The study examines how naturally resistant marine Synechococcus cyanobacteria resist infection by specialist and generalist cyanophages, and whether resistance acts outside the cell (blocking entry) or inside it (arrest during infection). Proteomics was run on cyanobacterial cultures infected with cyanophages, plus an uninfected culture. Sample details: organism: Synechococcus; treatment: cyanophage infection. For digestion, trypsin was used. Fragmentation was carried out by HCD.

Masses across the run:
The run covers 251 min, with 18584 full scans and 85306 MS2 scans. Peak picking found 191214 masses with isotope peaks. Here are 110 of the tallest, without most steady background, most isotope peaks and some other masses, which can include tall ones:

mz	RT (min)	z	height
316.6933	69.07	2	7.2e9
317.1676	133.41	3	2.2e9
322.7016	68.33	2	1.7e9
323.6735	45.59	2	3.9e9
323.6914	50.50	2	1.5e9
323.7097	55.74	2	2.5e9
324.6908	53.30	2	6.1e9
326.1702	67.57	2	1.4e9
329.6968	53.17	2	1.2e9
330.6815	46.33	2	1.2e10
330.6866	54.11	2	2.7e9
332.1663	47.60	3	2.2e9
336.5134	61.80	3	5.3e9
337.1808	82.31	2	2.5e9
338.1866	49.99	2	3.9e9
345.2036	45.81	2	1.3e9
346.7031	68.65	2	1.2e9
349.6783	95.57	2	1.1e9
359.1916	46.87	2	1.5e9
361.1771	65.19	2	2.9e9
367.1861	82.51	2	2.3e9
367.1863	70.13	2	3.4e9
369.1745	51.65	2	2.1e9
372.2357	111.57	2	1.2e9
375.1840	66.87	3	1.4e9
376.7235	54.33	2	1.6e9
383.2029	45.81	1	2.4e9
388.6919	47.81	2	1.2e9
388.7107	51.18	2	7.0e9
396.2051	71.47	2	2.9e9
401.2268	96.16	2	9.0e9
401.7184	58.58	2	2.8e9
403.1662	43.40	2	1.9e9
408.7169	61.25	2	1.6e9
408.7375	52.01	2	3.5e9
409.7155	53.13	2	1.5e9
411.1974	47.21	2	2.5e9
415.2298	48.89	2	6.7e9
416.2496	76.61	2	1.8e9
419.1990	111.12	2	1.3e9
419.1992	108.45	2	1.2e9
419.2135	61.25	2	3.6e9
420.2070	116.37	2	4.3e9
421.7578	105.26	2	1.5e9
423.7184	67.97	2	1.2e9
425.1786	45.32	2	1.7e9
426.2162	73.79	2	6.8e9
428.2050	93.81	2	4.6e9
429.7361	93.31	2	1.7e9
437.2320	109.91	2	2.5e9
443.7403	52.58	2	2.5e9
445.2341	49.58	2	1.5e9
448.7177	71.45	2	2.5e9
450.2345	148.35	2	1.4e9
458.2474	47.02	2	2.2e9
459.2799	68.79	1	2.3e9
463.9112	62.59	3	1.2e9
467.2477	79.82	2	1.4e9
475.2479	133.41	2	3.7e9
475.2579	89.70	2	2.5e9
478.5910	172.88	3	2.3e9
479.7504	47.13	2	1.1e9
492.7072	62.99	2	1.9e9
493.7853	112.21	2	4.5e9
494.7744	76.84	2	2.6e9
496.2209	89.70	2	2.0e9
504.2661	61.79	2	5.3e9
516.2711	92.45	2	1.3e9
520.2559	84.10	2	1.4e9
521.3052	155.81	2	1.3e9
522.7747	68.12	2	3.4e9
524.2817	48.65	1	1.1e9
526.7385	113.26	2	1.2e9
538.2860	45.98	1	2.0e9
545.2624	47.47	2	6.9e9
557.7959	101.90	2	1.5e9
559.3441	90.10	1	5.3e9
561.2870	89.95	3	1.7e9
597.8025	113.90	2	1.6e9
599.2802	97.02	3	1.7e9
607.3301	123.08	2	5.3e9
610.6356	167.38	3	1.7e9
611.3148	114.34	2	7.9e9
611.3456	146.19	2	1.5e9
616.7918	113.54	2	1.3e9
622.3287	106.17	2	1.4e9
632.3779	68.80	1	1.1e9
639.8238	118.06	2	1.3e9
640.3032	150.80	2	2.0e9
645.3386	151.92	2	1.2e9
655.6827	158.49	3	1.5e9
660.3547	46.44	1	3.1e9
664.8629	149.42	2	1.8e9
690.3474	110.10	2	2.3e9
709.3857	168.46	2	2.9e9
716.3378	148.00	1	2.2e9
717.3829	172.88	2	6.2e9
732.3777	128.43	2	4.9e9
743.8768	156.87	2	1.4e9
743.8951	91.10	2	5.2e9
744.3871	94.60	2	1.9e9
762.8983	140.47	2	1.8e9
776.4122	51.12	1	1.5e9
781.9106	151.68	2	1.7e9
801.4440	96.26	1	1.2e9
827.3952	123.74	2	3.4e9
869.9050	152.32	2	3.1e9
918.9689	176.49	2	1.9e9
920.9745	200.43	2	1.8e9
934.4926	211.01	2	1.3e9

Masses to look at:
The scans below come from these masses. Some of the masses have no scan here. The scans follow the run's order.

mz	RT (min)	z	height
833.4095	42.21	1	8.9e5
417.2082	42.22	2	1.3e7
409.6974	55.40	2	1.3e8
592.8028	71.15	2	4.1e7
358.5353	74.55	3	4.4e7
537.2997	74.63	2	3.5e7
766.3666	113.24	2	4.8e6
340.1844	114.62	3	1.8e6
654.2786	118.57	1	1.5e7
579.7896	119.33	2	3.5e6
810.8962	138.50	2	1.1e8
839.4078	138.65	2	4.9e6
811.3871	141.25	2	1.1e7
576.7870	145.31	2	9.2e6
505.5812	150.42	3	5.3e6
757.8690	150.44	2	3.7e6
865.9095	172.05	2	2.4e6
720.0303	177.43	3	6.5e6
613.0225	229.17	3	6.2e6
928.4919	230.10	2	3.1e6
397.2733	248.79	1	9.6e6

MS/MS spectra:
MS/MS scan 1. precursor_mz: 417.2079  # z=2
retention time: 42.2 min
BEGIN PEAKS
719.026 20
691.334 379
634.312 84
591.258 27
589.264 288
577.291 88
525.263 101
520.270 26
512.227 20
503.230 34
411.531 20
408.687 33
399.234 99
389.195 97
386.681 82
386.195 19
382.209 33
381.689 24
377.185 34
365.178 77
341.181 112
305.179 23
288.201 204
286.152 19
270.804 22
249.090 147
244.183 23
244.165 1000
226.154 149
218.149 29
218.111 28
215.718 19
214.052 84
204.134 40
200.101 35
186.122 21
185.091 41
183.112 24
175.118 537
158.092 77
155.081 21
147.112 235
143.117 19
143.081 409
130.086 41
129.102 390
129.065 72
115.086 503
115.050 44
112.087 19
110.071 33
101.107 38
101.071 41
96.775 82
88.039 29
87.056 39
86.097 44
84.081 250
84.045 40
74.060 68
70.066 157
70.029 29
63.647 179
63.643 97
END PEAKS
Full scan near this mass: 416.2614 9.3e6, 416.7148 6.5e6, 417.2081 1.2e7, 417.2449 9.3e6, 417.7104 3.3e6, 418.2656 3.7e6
First choice: AAGGGGGTSAK [99%]
Peak annotations: y1 = 147.112; y2 = 218.149; y3 = 305.179; y6 = 520.270; y7 = 577.291; y8 = 634.312; y9 = 691.334; y10++ = 381.689; b2 = 143.081; b3 = 200.101; y1-H2O = 129.102; y1-NH3 = 130.086; a2 = 115.086; imm(T) = 74.060; imm(K-NH3) = 84.081; imm(K) = 101.107

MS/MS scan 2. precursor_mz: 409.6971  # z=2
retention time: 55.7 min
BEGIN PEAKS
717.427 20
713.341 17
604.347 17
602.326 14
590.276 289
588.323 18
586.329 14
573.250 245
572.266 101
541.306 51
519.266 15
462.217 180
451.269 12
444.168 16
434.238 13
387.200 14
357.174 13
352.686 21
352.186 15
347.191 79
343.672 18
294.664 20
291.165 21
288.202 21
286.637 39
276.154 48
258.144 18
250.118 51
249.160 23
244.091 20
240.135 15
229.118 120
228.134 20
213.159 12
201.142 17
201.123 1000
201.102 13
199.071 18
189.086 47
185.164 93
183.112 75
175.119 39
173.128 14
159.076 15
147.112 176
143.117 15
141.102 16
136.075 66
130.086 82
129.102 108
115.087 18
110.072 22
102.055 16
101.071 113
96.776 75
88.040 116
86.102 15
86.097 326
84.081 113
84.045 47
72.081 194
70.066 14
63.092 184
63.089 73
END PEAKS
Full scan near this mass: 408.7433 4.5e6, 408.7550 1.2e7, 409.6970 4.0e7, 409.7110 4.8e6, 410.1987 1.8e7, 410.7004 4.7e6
First choice: DLQDAEK [99%]
Peak annotations: y1 = 147.112; y2 = 276.154; y3 = 347.191; y4 = 462.217; y5 = 590.276; y6++ = 352.186; b2 = 229.118; b3 = 357.174; y1-H2O = 129.102; y1-NH3 = 130.086; y2-H2O = 258.144; y5-H2O = 572.266; y5-NH3 = 573.250; y5-H2O++ = 286.637; y6-NH3++ = 343.672; a1 = 88.040; a2 = 201.123; int QD = 244.091; int QDAE = 444.168; imm(E-H2O) = 84.045; imm(K-NH3) = 84.081; imm(L/I) = 86.097; imm(Q) = 101.071; imm(E) = 102.055

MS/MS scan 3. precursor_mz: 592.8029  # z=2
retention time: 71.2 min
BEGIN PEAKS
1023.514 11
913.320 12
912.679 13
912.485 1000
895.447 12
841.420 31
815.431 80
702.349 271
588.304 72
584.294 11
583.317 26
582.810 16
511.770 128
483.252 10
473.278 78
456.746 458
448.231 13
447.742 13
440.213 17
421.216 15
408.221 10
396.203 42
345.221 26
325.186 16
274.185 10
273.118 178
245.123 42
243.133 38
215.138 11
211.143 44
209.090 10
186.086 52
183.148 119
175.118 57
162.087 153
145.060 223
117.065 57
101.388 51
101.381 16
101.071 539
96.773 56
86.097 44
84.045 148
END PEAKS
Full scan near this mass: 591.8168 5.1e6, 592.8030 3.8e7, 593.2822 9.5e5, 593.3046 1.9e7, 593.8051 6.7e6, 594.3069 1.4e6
First choice: SGQPINDQAVR [99%]
Peak annotations: y1 = 175.118; y2 = 274.185; y3 = 345.221; y4 = 473.278; y5 = 588.304; y6 = 702.349; y7 = 815.431; y7++ = 408.221; y8 = 912.485; y8++ = 456.746; b2 = 145.060; b3 = 273.118; b5 = 483.252; y8-H2O++ = 447.742; y8-NH3++ = 448.231; y9-NH3 = 1023.514; y9-H2O++ = 511.770; a2 = 117.065; a3 = 245.123; parent-NH3++ = 584.294; int PI-CO = 183.148; int GQ = 186.086; int PI = 211.143; int PIN = 325.186; int PIND = 440.213; imm(Q-NH3) = 84.045; imm(L/I) = 86.097; imm(Q) = 101.071

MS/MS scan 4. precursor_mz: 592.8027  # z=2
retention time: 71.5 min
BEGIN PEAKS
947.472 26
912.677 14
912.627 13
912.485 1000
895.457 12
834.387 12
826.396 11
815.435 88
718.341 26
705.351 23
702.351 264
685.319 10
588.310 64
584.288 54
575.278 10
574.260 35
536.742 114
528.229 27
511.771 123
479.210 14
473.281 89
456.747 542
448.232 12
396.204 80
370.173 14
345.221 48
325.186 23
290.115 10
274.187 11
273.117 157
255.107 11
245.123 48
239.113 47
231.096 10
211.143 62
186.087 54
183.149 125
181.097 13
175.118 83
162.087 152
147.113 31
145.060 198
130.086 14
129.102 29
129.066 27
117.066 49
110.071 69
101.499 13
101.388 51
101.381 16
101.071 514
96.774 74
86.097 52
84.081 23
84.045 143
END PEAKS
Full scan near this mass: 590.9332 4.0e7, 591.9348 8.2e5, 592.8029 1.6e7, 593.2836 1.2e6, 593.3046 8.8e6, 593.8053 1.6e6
The same precursor as scan 3 and at about the same time. The peaks in common include that scan's y2, y3, y4, y5, y6, y7, y8 and y8++.
First choice: SGQPINDQAVR [99%]
Peak annotations: y1 = 175.118; y2 = 274.187; y3 = 345.221; y4 = 473.281; y5 = 588.310; y6 = 702.351; y7 = 815.435; y8 = 912.485; y8++ = 456.747; b2 = 145.060; b3 = 273.117; b4 = 370.173; y6-NH3 = 685.319; y8-NH3 = 895.457; y8-NH3++ = 448.232; y9-H2O++ = 511.771; b3-H2O = 255.107; a2 = 117.066; a3 = 245.123; parent-NH3++ = 584.288; int PI-CO = 183.149; int GQ = 186.087; int PI = 211.143; int PIN = 325.186; imm(Q-NH3) = 84.045; imm(L/I) = 86.097; imm(Q) = 101.071

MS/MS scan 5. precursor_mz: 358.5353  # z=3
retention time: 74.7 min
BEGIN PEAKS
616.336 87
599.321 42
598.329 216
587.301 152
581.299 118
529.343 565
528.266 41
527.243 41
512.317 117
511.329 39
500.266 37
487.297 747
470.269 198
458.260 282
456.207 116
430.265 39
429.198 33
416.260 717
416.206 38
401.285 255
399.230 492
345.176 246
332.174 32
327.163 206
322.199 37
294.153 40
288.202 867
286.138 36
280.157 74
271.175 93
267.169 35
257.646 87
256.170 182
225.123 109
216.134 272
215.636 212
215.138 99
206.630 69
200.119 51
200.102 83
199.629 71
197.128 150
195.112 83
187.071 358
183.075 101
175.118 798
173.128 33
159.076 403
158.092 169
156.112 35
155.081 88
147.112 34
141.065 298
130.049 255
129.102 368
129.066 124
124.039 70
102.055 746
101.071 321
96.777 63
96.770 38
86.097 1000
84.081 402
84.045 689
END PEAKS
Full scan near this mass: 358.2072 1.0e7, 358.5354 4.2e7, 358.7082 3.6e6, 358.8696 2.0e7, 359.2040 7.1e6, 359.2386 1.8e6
First choice: VADISTAQLR [95%]
Peak annotations: y1 = 175.118; y2 = 288.202; y3 = 416.260; y4 = 487.297; b3 = 286.138; b6 = 587.301; y1-NH3 = 158.092; y2-NH3 = 271.175; y3-NH3++ = 200.119; y4-NH3 = 470.269; imm(Q-NH3) = 84.045; imm(L/I) = 86.097; imm(Q) = 101.071

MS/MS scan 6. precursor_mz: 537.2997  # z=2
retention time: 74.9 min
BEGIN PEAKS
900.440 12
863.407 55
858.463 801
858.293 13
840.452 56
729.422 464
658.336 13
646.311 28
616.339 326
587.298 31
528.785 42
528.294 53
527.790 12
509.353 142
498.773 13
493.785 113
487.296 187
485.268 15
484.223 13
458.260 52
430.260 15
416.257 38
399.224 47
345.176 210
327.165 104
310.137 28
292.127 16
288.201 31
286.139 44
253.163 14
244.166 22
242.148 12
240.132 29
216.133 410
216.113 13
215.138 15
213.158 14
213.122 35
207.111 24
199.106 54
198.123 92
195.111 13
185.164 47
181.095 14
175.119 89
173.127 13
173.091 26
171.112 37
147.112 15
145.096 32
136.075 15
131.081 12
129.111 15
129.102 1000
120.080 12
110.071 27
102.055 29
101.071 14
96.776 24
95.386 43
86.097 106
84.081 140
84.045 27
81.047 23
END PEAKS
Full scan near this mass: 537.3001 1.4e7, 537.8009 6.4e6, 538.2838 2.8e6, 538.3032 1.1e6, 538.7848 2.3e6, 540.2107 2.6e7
The same neutral mass as scan 5, at another charge and at about the same time. Shared peaks include that scan's b3, b6, y1, y2, y3 and y4.
First choice: VADISTAQLR [80%]
Peak annotations: y1 = 175.119; y2 = 288.201; y3 = 416.257; y4 = 487.296; b2 = 171.112; b3 = 286.139; b4 = 399.224; b6 = 587.298; b7 = 658.336; parent-H2O++ = 528.294; parent-NH3++ = 528.785; imm(Q-NH3) = 84.045; imm(L/I) = 86.097; imm(Q) = 101.071; imm(R) = 129.111

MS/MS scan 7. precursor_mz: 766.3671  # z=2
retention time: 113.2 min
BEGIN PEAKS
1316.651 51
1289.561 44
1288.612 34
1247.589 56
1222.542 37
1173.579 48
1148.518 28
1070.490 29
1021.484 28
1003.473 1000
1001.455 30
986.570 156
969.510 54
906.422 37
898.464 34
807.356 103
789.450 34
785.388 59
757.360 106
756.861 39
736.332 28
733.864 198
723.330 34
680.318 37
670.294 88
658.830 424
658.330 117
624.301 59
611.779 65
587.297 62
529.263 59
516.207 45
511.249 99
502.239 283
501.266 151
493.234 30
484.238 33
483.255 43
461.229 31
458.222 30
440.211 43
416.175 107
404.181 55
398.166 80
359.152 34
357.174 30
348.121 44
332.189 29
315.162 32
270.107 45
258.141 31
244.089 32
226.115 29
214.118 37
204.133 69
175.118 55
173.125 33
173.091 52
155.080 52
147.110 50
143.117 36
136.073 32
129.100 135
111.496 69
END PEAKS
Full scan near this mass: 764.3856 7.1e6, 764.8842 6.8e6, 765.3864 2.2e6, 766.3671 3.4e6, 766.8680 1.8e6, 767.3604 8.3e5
First choice: KLGM(ox)SQFFDEQGK as its M+1 isotope [75%]
Peak annotations: y1 = 147.110; y2 = 204.133; y3 = 332.189; y4 = 461.229; y6 = 723.330; y11 = 1289.561; b9 = 1070.490; y1-H2O = 129.100; y3-NH3 = 315.162; parent-CH4SO++ = 733.864; parent-H2O++ = 756.861; parent-NH3++ = 757.360

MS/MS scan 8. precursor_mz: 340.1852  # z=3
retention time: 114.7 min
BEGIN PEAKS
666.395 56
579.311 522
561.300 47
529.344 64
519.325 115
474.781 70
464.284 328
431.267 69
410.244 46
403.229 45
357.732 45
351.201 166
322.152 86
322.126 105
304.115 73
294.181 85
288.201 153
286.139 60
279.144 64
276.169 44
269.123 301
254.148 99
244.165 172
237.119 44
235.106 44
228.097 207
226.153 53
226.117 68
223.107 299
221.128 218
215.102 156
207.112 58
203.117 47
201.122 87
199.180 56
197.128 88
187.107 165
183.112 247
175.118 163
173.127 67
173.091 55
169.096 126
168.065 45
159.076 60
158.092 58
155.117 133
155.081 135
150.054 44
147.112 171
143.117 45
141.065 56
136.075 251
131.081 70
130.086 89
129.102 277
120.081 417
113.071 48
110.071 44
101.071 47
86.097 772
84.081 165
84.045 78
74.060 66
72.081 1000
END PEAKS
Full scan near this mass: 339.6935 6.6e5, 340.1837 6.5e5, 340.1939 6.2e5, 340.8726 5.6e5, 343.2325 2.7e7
First choice: SYTFFKPK as its M+1 isotope [60%]
Peak annotations: y1 = 147.112; y1++ = 74.060; y2 = 244.165; y4 = 519.325; y5 = 666.395; y1-H2O = 129.102; y1-NH3 = 130.086; y2-H2O = 226.153; a2 = 223.107; imm(K-NH3) = 84.081; imm(F) = 120.081; imm(Y) = 136.075

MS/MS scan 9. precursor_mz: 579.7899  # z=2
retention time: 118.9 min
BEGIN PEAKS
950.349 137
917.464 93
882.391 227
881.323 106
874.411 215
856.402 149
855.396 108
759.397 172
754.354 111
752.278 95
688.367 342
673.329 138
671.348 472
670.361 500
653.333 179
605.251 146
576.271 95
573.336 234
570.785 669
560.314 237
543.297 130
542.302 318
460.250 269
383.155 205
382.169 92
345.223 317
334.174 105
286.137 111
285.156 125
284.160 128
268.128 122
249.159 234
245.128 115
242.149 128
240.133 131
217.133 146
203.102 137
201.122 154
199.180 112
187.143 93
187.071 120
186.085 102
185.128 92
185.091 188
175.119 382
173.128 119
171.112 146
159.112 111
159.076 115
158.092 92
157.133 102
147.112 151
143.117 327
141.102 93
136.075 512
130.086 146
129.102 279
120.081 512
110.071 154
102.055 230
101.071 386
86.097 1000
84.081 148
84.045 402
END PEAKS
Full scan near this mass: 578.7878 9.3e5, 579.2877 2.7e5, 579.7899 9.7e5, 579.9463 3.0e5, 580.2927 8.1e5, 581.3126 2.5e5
First choice: unassigned

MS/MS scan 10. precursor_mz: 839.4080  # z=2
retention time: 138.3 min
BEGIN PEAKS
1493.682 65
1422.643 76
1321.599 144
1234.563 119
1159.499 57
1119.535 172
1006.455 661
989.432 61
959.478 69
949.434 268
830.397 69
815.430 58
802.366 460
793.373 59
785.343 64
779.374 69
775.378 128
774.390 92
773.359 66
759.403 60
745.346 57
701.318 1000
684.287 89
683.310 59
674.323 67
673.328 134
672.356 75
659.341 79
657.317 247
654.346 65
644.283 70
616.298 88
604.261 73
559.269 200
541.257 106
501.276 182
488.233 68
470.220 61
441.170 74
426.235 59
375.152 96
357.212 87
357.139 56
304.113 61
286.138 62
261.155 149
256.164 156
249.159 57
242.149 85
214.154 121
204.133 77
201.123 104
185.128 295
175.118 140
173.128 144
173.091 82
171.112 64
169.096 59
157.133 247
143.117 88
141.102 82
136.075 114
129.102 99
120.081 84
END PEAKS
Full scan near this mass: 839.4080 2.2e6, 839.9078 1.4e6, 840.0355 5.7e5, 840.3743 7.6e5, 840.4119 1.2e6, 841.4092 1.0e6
First choice: AIATSDLGFTPNNDGK(cam) [55%] or AIATSDLGFTPNND(cam)GK [15%]
Peak annotations under the best match: y1 = 204.133; y2 = 261.155; y5 = 604.261; y6 = 701.318; y7 = 802.366; y8 = 949.434; y9 = 1006.455; y10 = 1119.535; y11 = 1234.563; y12 = 1321.599; y13 = 1422.643; y14 = 1493.682; b2 = 185.128; b3 = 256.164; b4 = 357.212; b6 = 559.269; b7 = 672.356; y6-H2O = 683.310; y6-NH3 = 684.287; y7-NH3 = 785.343; y9-NH3 = 989.432; b5-H2O = 426.235; b6-H2O = 541.257; b7-H2O = 654.346; b10-H2O = 959.478; a2 = 157.133; parent-H2O++ = 830.397; int LG-CO = 143.117; int LG = 171.112; int AT = 173.091; int DLG = 286.138; int TSD = 304.113; int ATSD = 375.152; int PNND = 441.170; imm(F) = 120.081

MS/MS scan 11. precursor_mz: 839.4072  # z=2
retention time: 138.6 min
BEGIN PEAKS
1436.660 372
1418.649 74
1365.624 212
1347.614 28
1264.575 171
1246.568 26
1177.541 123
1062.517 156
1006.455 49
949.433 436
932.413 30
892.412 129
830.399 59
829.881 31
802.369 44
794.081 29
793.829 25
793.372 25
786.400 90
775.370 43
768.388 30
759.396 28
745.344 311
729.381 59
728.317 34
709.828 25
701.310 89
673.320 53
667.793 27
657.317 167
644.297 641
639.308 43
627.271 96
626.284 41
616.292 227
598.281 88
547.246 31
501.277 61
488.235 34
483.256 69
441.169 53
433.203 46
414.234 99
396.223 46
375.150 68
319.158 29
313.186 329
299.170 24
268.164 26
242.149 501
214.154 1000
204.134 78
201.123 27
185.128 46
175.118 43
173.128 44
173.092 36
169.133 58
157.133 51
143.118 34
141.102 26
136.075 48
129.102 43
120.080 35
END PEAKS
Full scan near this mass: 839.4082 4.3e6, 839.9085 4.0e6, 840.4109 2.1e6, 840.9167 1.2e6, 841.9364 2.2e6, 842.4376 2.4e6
First choice: (cam)-AIATSDLGFTPNNDGK [80%]
Peak annotations: y2 = 204.134; y3 = 319.158; y4 = 433.203; y5 = 547.246; y6 = 644.297; y7 = 745.344; y8 = 892.412; y9 = 949.433; y10 = 1062.517; y11 = 1177.541; y12 = 1264.575; y13 = 1365.624; y14 = 1436.660; y15++ = 775.370; b2 = 242.149; b3 = 313.186; b4 = 414.234; b6 = 616.292; b7 = 729.381; b8 = 786.400; y1-H2O = 129.102; y6-H2O = 626.284; y6-NH3 = 627.271; y7-NH3 = 728.317; y9-NH3 = 932.413; y12-H2O = 1246.568; y13-H2O = 1347.614; y14-H2O = 1418.649; y14-H2O++ = 709.828; b4-H2O = 396.223; b5-H2O = 483.256; b6-H2O = 598.281; b8-H2O = 768.388; a2 = 214.154; parent-H2O++ = 830.399; int IA-CO = 157.133; int AT = 173.092; int IA = 185.128; int ATSD = 375.150; int PNND = 441.169; imm(F) = 120.080

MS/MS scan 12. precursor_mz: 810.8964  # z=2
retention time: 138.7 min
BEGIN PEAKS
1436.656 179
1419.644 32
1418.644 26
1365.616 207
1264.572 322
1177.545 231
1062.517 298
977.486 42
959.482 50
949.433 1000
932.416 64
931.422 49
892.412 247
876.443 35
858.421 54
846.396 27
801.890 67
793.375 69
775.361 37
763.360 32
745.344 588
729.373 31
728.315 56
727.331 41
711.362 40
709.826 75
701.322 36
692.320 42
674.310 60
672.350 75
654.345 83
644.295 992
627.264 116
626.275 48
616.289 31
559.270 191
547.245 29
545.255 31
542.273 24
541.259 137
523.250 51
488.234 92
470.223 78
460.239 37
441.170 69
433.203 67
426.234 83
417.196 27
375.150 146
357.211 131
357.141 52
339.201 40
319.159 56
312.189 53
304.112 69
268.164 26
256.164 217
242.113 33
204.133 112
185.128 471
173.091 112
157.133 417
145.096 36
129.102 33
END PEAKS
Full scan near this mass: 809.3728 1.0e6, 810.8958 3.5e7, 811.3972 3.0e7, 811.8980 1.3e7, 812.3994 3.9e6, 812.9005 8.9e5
First choice: AIATSDLGFTPNNDGK [99%]
Peak annotations: y2 = 204.133; y3 = 319.159; y4 = 433.203; y5 = 547.245; y6 = 644.295; y7 = 745.344; y8 = 892.412; y9 = 949.433; y10 = 1062.517; y11 = 1177.545; y12 = 1264.572; y13 = 1365.616; y14 = 1436.656; b2 = 185.128; b3 = 256.164; b4 = 357.211; b6 = 559.270; b7 = 672.350; b8 = 729.373; b9 = 876.443; b10 = 977.486; y1-H2O = 129.102; y6-NH3 = 627.264; y7-H2O = 727.331; y7-NH3 = 728.315; y9-H2O = 931.422; y10-NH3++ = 523.250; y13-H2O++ = 674.310; y14-H2O = 1418.644; y14-NH3 = 1419.644; y14-H2O++ = 709.826; b4-H2O = 339.201; b5-H2O = 426.234; b6-H2O = 541.259; b7-H2O = 654.345; b8-H2O = 711.362; b10-H2O = 959.482; a2 = 157.133; parent-H2O++ = 801.890; int AT-CO = 145.096; int AT = 173.091; int TSD = 304.112; int ATSD = 375.150; int TSDL = 417.196; int PNND = 441.170

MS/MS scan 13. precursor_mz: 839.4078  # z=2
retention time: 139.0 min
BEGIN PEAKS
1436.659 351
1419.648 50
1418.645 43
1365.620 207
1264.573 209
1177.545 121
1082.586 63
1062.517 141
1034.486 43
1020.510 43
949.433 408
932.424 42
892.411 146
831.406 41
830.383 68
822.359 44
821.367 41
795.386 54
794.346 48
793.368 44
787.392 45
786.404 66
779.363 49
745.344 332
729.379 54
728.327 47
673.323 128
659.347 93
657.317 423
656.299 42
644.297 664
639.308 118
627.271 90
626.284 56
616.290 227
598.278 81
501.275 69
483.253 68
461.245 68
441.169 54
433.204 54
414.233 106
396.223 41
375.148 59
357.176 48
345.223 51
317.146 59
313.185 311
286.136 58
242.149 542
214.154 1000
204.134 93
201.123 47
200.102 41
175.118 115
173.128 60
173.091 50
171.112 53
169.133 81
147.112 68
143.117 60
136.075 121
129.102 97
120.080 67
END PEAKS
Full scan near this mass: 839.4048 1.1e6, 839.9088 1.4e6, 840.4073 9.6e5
Compared with scan 12, the neutral mass is about 57.02 Da heavier. Shared peaks include that scan's y7, y8, y9, y10, y11, y12, y13 and y14. Moved by the same mass: scan 12's b2 to 242.149, b3 to 313.185, b4 to 414.233, b6 to 616.290, b7 to 729.379.
First choice: (cam)-AIATSDLGFTPNNDGK [60%]
Peak annotations: y1 = 147.112; y2 = 204.134; y4 = 433.204; y6 = 644.297; y7 = 745.344; y8 = 892.411; y9 = 949.433; y10 = 1062.517; y11 = 1177.545; y12 = 1264.573; y13 = 1365.620; y14 = 1436.659; b2 = 242.149; b3 = 313.185; b4 = 414.233; b6 = 616.290; b7 = 729.379; y1-H2O = 129.102; y6-H2O = 626.284; y6-NH3 = 627.271; y14-H2O = 1418.645; b4-H2O = 396.223; b5-H2O = 483.253; b6-H2O = 598.278; a2 = 214.154; int LG-CO = 143.117; int LG = 171.112; int AT = 173.091; int DLG = 286.136; int ATSD = 375.148; int PNND = 441.169; imm(F) = 120.080; y14-H2O M+1 = 1419.648

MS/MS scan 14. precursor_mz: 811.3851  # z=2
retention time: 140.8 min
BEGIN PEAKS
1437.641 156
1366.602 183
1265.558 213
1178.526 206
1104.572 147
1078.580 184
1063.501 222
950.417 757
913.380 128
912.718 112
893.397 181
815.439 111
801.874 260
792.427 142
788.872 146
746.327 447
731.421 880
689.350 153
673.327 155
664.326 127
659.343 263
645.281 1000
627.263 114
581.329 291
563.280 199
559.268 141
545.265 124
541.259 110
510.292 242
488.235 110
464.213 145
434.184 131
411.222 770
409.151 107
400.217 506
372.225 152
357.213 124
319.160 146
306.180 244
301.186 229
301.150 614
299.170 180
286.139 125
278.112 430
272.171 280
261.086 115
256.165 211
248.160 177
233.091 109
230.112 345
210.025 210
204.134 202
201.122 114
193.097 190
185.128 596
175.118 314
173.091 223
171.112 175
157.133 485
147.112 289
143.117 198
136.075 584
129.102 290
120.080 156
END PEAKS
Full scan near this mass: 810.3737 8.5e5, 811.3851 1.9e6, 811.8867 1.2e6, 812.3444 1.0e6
Against scan 12, this peptide measures about 0.98 Da heavier. Recurring here: scan 12's b2, b3, b4, b6, y2 and y3. Moved by the same mass: that scan's y4 to 434.184, y6 to 645.281, y7 to 746.327, y8 to 893.397, y9 to 950.417.
First choice: AIATSDLGFTPNN(deam)DGK [95%] or AIATSDLGFTPN(deam)NDGK [5%]
Peak annotations under the best match: y1 = 147.112; y2 = 204.134; y3 = 319.160; y4 = 434.184; y6 = 645.281; y7 = 746.327; y8 = 893.397; y9 = 950.417; y10 = 1063.501; y11 = 1178.526; y12 = 1265.558; y13 = 1366.602; y14 = 1437.641; b2 = 185.128; b3 = 256.165; b4 = 357.213; b6 = 559.268; y1-H2O = 129.102; y3-H2O = 301.150; b6-H2O = 541.259; a2 = 157.133; int LG-CO = 143.117; int LG = 171.112; int AT = 173.091; int DLG = 286.139; imm(F) = 120.080

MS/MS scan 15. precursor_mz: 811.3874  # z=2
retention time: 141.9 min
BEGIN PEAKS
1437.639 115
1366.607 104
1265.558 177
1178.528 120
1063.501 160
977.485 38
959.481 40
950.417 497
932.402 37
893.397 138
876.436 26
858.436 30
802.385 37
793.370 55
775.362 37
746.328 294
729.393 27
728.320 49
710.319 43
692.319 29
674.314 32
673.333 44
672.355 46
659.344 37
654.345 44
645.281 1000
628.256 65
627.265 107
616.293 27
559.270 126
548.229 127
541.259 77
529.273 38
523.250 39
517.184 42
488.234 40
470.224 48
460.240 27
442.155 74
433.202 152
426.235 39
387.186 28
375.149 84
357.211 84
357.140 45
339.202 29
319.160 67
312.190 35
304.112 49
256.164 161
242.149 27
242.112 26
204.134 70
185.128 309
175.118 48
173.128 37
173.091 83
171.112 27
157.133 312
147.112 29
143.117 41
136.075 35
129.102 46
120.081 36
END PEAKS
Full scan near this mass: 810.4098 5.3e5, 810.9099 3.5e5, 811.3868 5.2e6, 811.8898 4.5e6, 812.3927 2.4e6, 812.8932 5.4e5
Same precursor as scan 14. A modification may sit on another residue here, which would move the fragments between the two sites. Recurring here: scan 14's y7, y8, y9, y10, y11, y12, y13 and y14.
First choice: AIATSDLGFTPN(deam)NDGK [85%] or AIATSDLGFTPNN(deam)DGK [10%]
Peak annotations under the best match: y1 = 147.112; y2 = 204.134; y3 = 319.160; y4 = 433.202; y5 = 548.229; y6 = 645.281; y7 = 746.328; y8 = 893.397; y9 = 950.417; y10 = 1063.501; y11 = 1178.528; y12 = 1265.558; y13 = 1366.607; y14 = 1437.639; b2 = 185.128; b3 = 256.164; b4 = 357.211; b6 = 559.270; b7 = 672.355; b9 = 876.436; b10 = 977.485; y1-H2O = 129.102; y6-H2O = 627.265; y6-NH3 = 628.256; y7-H2O = 728.320; y9-H2O = 932.402; y10-H2O++ = 523.250; y14-H2O++ = 710.319; b4-H2O = 339.202; b5-H2O = 426.235; b6-H2O = 541.259; b7-H2O = 654.345; b9-H2O = 858.436; b10-H2O = 959.481; a2 = 157.133; parent-H2O++ = 802.385; int LG-CO = 143.117; int LG = 171.112; int AT = 173.091; int TSD = 304.112; int ATSD = 375.149; int PN(deam)ND = 442.155; imm(F) = 120.081

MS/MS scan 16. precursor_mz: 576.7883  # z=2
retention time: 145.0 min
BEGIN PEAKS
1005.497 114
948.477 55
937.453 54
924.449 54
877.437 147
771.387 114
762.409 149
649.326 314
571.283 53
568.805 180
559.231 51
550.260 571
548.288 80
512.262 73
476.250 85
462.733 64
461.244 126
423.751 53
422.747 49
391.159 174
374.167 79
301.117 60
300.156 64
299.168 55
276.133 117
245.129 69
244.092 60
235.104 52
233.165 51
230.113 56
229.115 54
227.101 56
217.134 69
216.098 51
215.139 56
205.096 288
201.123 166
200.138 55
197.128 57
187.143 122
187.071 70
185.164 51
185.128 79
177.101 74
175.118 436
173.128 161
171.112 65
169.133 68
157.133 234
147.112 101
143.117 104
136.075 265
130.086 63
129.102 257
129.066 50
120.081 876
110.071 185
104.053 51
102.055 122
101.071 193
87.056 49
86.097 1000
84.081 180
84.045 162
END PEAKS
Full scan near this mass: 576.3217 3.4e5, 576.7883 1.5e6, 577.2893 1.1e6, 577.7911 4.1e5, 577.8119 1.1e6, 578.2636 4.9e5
First choice: FGADIVPYDR [99%]
Peak annotations: y1 = 175.118; y4 = 550.260; y5 = 649.326; y6 = 762.409; y7 = 877.437; y8 = 948.477; y9 = 1005.497; b2 = 205.096; b3 = 276.133; b4 = 391.159; a2 = 177.101; int GA-CO = 101.071; int GA = 129.066; int VP-CO = 169.133; int AD = 187.071; int VP = 197.128; int DI-CO = 201.123; int DI = 229.115; int GAD = 244.092; int ADI = 300.156; imm(L/I) = 86.097; imm(F) = 120.081; imm(Y) = 136.075

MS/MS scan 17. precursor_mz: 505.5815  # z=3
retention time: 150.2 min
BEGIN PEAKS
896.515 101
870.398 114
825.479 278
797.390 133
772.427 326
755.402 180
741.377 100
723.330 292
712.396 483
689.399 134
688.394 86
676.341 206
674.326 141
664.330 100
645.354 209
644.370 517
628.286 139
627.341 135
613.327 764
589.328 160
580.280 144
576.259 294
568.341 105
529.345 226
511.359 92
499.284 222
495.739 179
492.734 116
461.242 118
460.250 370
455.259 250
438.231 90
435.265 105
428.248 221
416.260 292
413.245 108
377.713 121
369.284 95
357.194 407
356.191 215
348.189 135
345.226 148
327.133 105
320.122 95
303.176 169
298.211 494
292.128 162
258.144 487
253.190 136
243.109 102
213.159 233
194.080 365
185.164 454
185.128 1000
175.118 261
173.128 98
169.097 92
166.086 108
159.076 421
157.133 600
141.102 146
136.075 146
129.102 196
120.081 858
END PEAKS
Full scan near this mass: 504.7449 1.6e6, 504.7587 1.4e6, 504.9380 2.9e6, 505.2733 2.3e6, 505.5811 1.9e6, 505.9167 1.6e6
First choice: KLGMSQFFDEQGK [90%]
Peak annotations: y4 = 461.242; y5 = 576.259; y6 = 723.330; y7 = 870.398; y1-H2O = 129.102; y11-H2O++ = 628.286; b3-H2O++ = 141.102; imm(F) = 120.081

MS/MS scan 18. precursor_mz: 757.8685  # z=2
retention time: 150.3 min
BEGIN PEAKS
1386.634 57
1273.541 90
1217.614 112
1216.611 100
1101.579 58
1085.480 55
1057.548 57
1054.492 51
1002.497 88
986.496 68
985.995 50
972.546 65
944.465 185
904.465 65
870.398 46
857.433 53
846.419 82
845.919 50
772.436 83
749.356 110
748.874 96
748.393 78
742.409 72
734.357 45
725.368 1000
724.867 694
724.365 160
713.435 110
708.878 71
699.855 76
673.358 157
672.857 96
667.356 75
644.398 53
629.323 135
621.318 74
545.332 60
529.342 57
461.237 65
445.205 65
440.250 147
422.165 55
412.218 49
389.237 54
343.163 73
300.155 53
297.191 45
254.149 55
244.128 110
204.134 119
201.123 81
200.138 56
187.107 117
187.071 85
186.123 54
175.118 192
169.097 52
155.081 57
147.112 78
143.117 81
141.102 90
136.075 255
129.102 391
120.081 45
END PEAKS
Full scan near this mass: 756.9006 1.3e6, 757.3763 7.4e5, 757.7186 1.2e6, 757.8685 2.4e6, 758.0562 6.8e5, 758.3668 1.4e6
First choice: KLGMSQFFDEQGK [90%]
Peak annotations: y1 = 147.112; y2 = 204.134; y4 = 461.237; y7 = 870.398; y9 = 1085.480; y11 = 1273.541; y12 = 1386.634; b9 = 1054.492; y1-H2O = 129.102; y2-H2O = 186.123; y2-NH3 = 187.107; parent-H2O++ = 748.874; parent-NH3++ = 749.356; imm(F) = 120.081

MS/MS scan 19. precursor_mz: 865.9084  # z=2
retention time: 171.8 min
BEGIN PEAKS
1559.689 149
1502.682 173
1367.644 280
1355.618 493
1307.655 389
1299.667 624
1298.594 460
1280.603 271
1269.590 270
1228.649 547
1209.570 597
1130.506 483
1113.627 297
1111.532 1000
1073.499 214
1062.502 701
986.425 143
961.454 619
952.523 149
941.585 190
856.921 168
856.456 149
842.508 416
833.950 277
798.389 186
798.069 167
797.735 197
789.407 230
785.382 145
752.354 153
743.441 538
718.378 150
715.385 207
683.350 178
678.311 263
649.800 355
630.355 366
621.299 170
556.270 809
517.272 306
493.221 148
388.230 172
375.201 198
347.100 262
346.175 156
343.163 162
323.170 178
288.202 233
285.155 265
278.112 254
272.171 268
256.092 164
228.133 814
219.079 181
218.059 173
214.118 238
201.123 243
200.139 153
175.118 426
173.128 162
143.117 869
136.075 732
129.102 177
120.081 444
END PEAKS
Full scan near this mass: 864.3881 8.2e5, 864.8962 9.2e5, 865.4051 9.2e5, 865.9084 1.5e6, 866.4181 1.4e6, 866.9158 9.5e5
First choice: VTYSAFTGDASVLEDR [99%]
Peak annotations: y1 = 175.118; y7 = 789.407; y9 = 961.454; y10 = 1062.502; y11 = 1209.570; y12 = 1280.603; y13 = 1367.644; b2 = 201.123; b3-H2O = 346.175; b7-H2O = 752.354; a2 = 173.128; imm(F) = 120.081; imm(Y) = 136.075

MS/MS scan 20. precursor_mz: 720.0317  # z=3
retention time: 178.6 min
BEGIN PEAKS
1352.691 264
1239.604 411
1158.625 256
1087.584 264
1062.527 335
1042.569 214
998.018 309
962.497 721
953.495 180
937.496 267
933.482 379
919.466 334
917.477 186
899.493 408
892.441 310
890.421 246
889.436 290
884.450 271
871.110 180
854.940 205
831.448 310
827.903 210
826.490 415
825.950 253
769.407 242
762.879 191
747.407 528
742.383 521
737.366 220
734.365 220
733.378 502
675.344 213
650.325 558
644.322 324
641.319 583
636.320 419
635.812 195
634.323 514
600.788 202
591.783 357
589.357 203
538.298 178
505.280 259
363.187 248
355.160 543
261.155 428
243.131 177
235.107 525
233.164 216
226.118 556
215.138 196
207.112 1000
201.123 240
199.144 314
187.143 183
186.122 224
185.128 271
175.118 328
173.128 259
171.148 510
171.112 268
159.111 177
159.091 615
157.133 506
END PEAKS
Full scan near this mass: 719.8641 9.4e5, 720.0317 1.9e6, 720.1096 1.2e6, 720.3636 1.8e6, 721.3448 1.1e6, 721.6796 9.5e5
First choice: YAGTDIK(cam)LGSDEYVLLSEK [40%]
Peak annotations: y3 = 363.187; y5 = 589.357; y11 = 1239.604; y12 = 1352.691; y13++ = 769.407; y14++ = 825.950; y17++ = 962.497; y18++ = 998.018; b2 = 235.107; y17-H2O++ = 953.495; a2 = 207.112

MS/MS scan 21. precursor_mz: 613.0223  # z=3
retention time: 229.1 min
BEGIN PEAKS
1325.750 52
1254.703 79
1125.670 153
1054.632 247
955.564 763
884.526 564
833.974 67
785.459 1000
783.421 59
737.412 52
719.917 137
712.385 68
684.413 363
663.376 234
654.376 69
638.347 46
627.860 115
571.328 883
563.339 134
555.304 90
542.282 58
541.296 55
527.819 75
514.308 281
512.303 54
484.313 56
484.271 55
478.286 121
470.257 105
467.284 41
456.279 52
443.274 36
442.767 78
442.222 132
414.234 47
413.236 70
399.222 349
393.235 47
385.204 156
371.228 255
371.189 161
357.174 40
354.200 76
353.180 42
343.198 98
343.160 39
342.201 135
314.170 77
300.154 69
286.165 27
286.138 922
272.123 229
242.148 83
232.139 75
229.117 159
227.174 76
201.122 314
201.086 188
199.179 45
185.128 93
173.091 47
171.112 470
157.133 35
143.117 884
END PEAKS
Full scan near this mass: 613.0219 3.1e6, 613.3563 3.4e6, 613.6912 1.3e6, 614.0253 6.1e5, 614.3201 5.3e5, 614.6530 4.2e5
First choice: GIDILAEAVAVTLGPK(cam)GR [70%]
Peak annotations: y2 = 232.139; y4 = 514.308; y5 = 571.328; y5++ = 286.165; y6 = 684.413; y7 = 785.459; y7++ = 393.235; y8 = 884.526; y8++ = 442.767; y9 = 955.564; y9++ = 478.286; y10 = 1054.632; y10++ = 527.819; y11 = 1125.670; y11++ = 563.339; y12 = 1254.703; y12++ = 627.860; y13 = 1325.750; y13++ = 663.376; y14++ = 719.917; y16++ = 833.974; b2 = 171.112; b3 = 286.138; b4 = 399.222; b5 = 512.303; b7 = 712.385; b8 = 783.421; y13-H2O++ = 654.376; a2 = 143.117; a4 = 371.228; a5 = 484.313; int LA-CO = 157.133; int AE-CO = 173.091; int LA = 185.128; int IL-CO = 199.179; int AE = 201.086; int VT = 201.122; int IL = 227.174; int ID = 229.117; int AVA = 242.148; int AEA = 272.123; int EAV = 300.154; int LAE = 314.170; int IDI = 342.201; int AEAV = 371.189; int LAEA = 385.204; int DILA = 413.236

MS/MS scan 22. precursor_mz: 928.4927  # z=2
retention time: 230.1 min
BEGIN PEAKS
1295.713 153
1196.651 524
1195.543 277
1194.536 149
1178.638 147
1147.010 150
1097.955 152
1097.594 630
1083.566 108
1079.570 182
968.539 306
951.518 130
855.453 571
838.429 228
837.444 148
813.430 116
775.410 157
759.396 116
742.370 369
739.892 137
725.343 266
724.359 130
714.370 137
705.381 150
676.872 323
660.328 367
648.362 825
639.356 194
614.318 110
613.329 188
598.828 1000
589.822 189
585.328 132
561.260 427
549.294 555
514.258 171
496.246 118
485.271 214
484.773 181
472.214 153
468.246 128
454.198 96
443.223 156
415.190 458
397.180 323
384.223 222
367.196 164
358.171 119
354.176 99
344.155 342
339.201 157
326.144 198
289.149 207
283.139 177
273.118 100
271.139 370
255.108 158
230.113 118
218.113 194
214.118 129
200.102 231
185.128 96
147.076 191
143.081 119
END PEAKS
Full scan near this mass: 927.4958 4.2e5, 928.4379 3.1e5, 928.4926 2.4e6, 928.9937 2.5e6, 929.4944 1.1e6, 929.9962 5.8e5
First choice: QAAITQEILEVVGGSAAAGA [99%]
Peak annotations: y2 = 147.076; y3 = 218.113; y4 = 289.149; y8 = 561.260; y9 = 660.328; y10 = 759.396; b2 = 200.102; b3 = 271.139; b4 = 384.223; b5 = 485.271; b6 = 613.329; b7 = 742.370; b8 = 855.453; b9 = 968.539; b11 = 1196.651; b12 = 1295.713; b4-NH3 = 367.196; b5-NH3 = 468.246; b7-H2O = 724.359; b7-NH3 = 725.343; b8-H2O = 837.444; b8-NH3 = 838.429; b9-NH3 = 951.518; b10-H2O = 1079.570; b11-H2O = 1178.638; a7 = 714.370; int AA = 143.081; int AI = 185.128; int VGG = 214.118; int TQ = 230.113; int GGSA = 273.118

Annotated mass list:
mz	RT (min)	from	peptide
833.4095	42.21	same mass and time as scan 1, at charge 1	AAGGGGGTSAK
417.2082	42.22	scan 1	AAGGGGGTSAK
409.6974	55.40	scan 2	DLQDAEK
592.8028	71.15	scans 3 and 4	SGQPINDQAVR
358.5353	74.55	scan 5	VADISTAQLR
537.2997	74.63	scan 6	VADISTAQLR (uncertain)
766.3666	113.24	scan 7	KLGM(ox)SQFFDEQGK as its M+1 isotope (uncertain)
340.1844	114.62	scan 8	SYTFFKPK as its M+1 isotope (uncertain)
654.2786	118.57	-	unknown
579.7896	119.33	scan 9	unknown
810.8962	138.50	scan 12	AIATSDLGFTPNNDGK
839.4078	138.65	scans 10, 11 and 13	(cam)-AIATSDLGFTPNNDGK (uncertain)
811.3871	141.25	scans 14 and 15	AIATSDLGFTPNN(deam)DGK (site uncertain)
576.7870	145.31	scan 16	FGADIVPYDR
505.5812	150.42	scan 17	KLGMSQFFDEQGK
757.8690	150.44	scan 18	KLGMSQFFDEQGK
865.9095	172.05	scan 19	VTYSAFTGDASVLEDR
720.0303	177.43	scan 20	YAGTDIK(cam)LGSDEYVLLSEK (only a guess)
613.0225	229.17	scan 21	GIDILAEAVAVTLGPK(cam)GR (uncertain)
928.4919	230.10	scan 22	QAAITQEILEVVGGSAAAGA
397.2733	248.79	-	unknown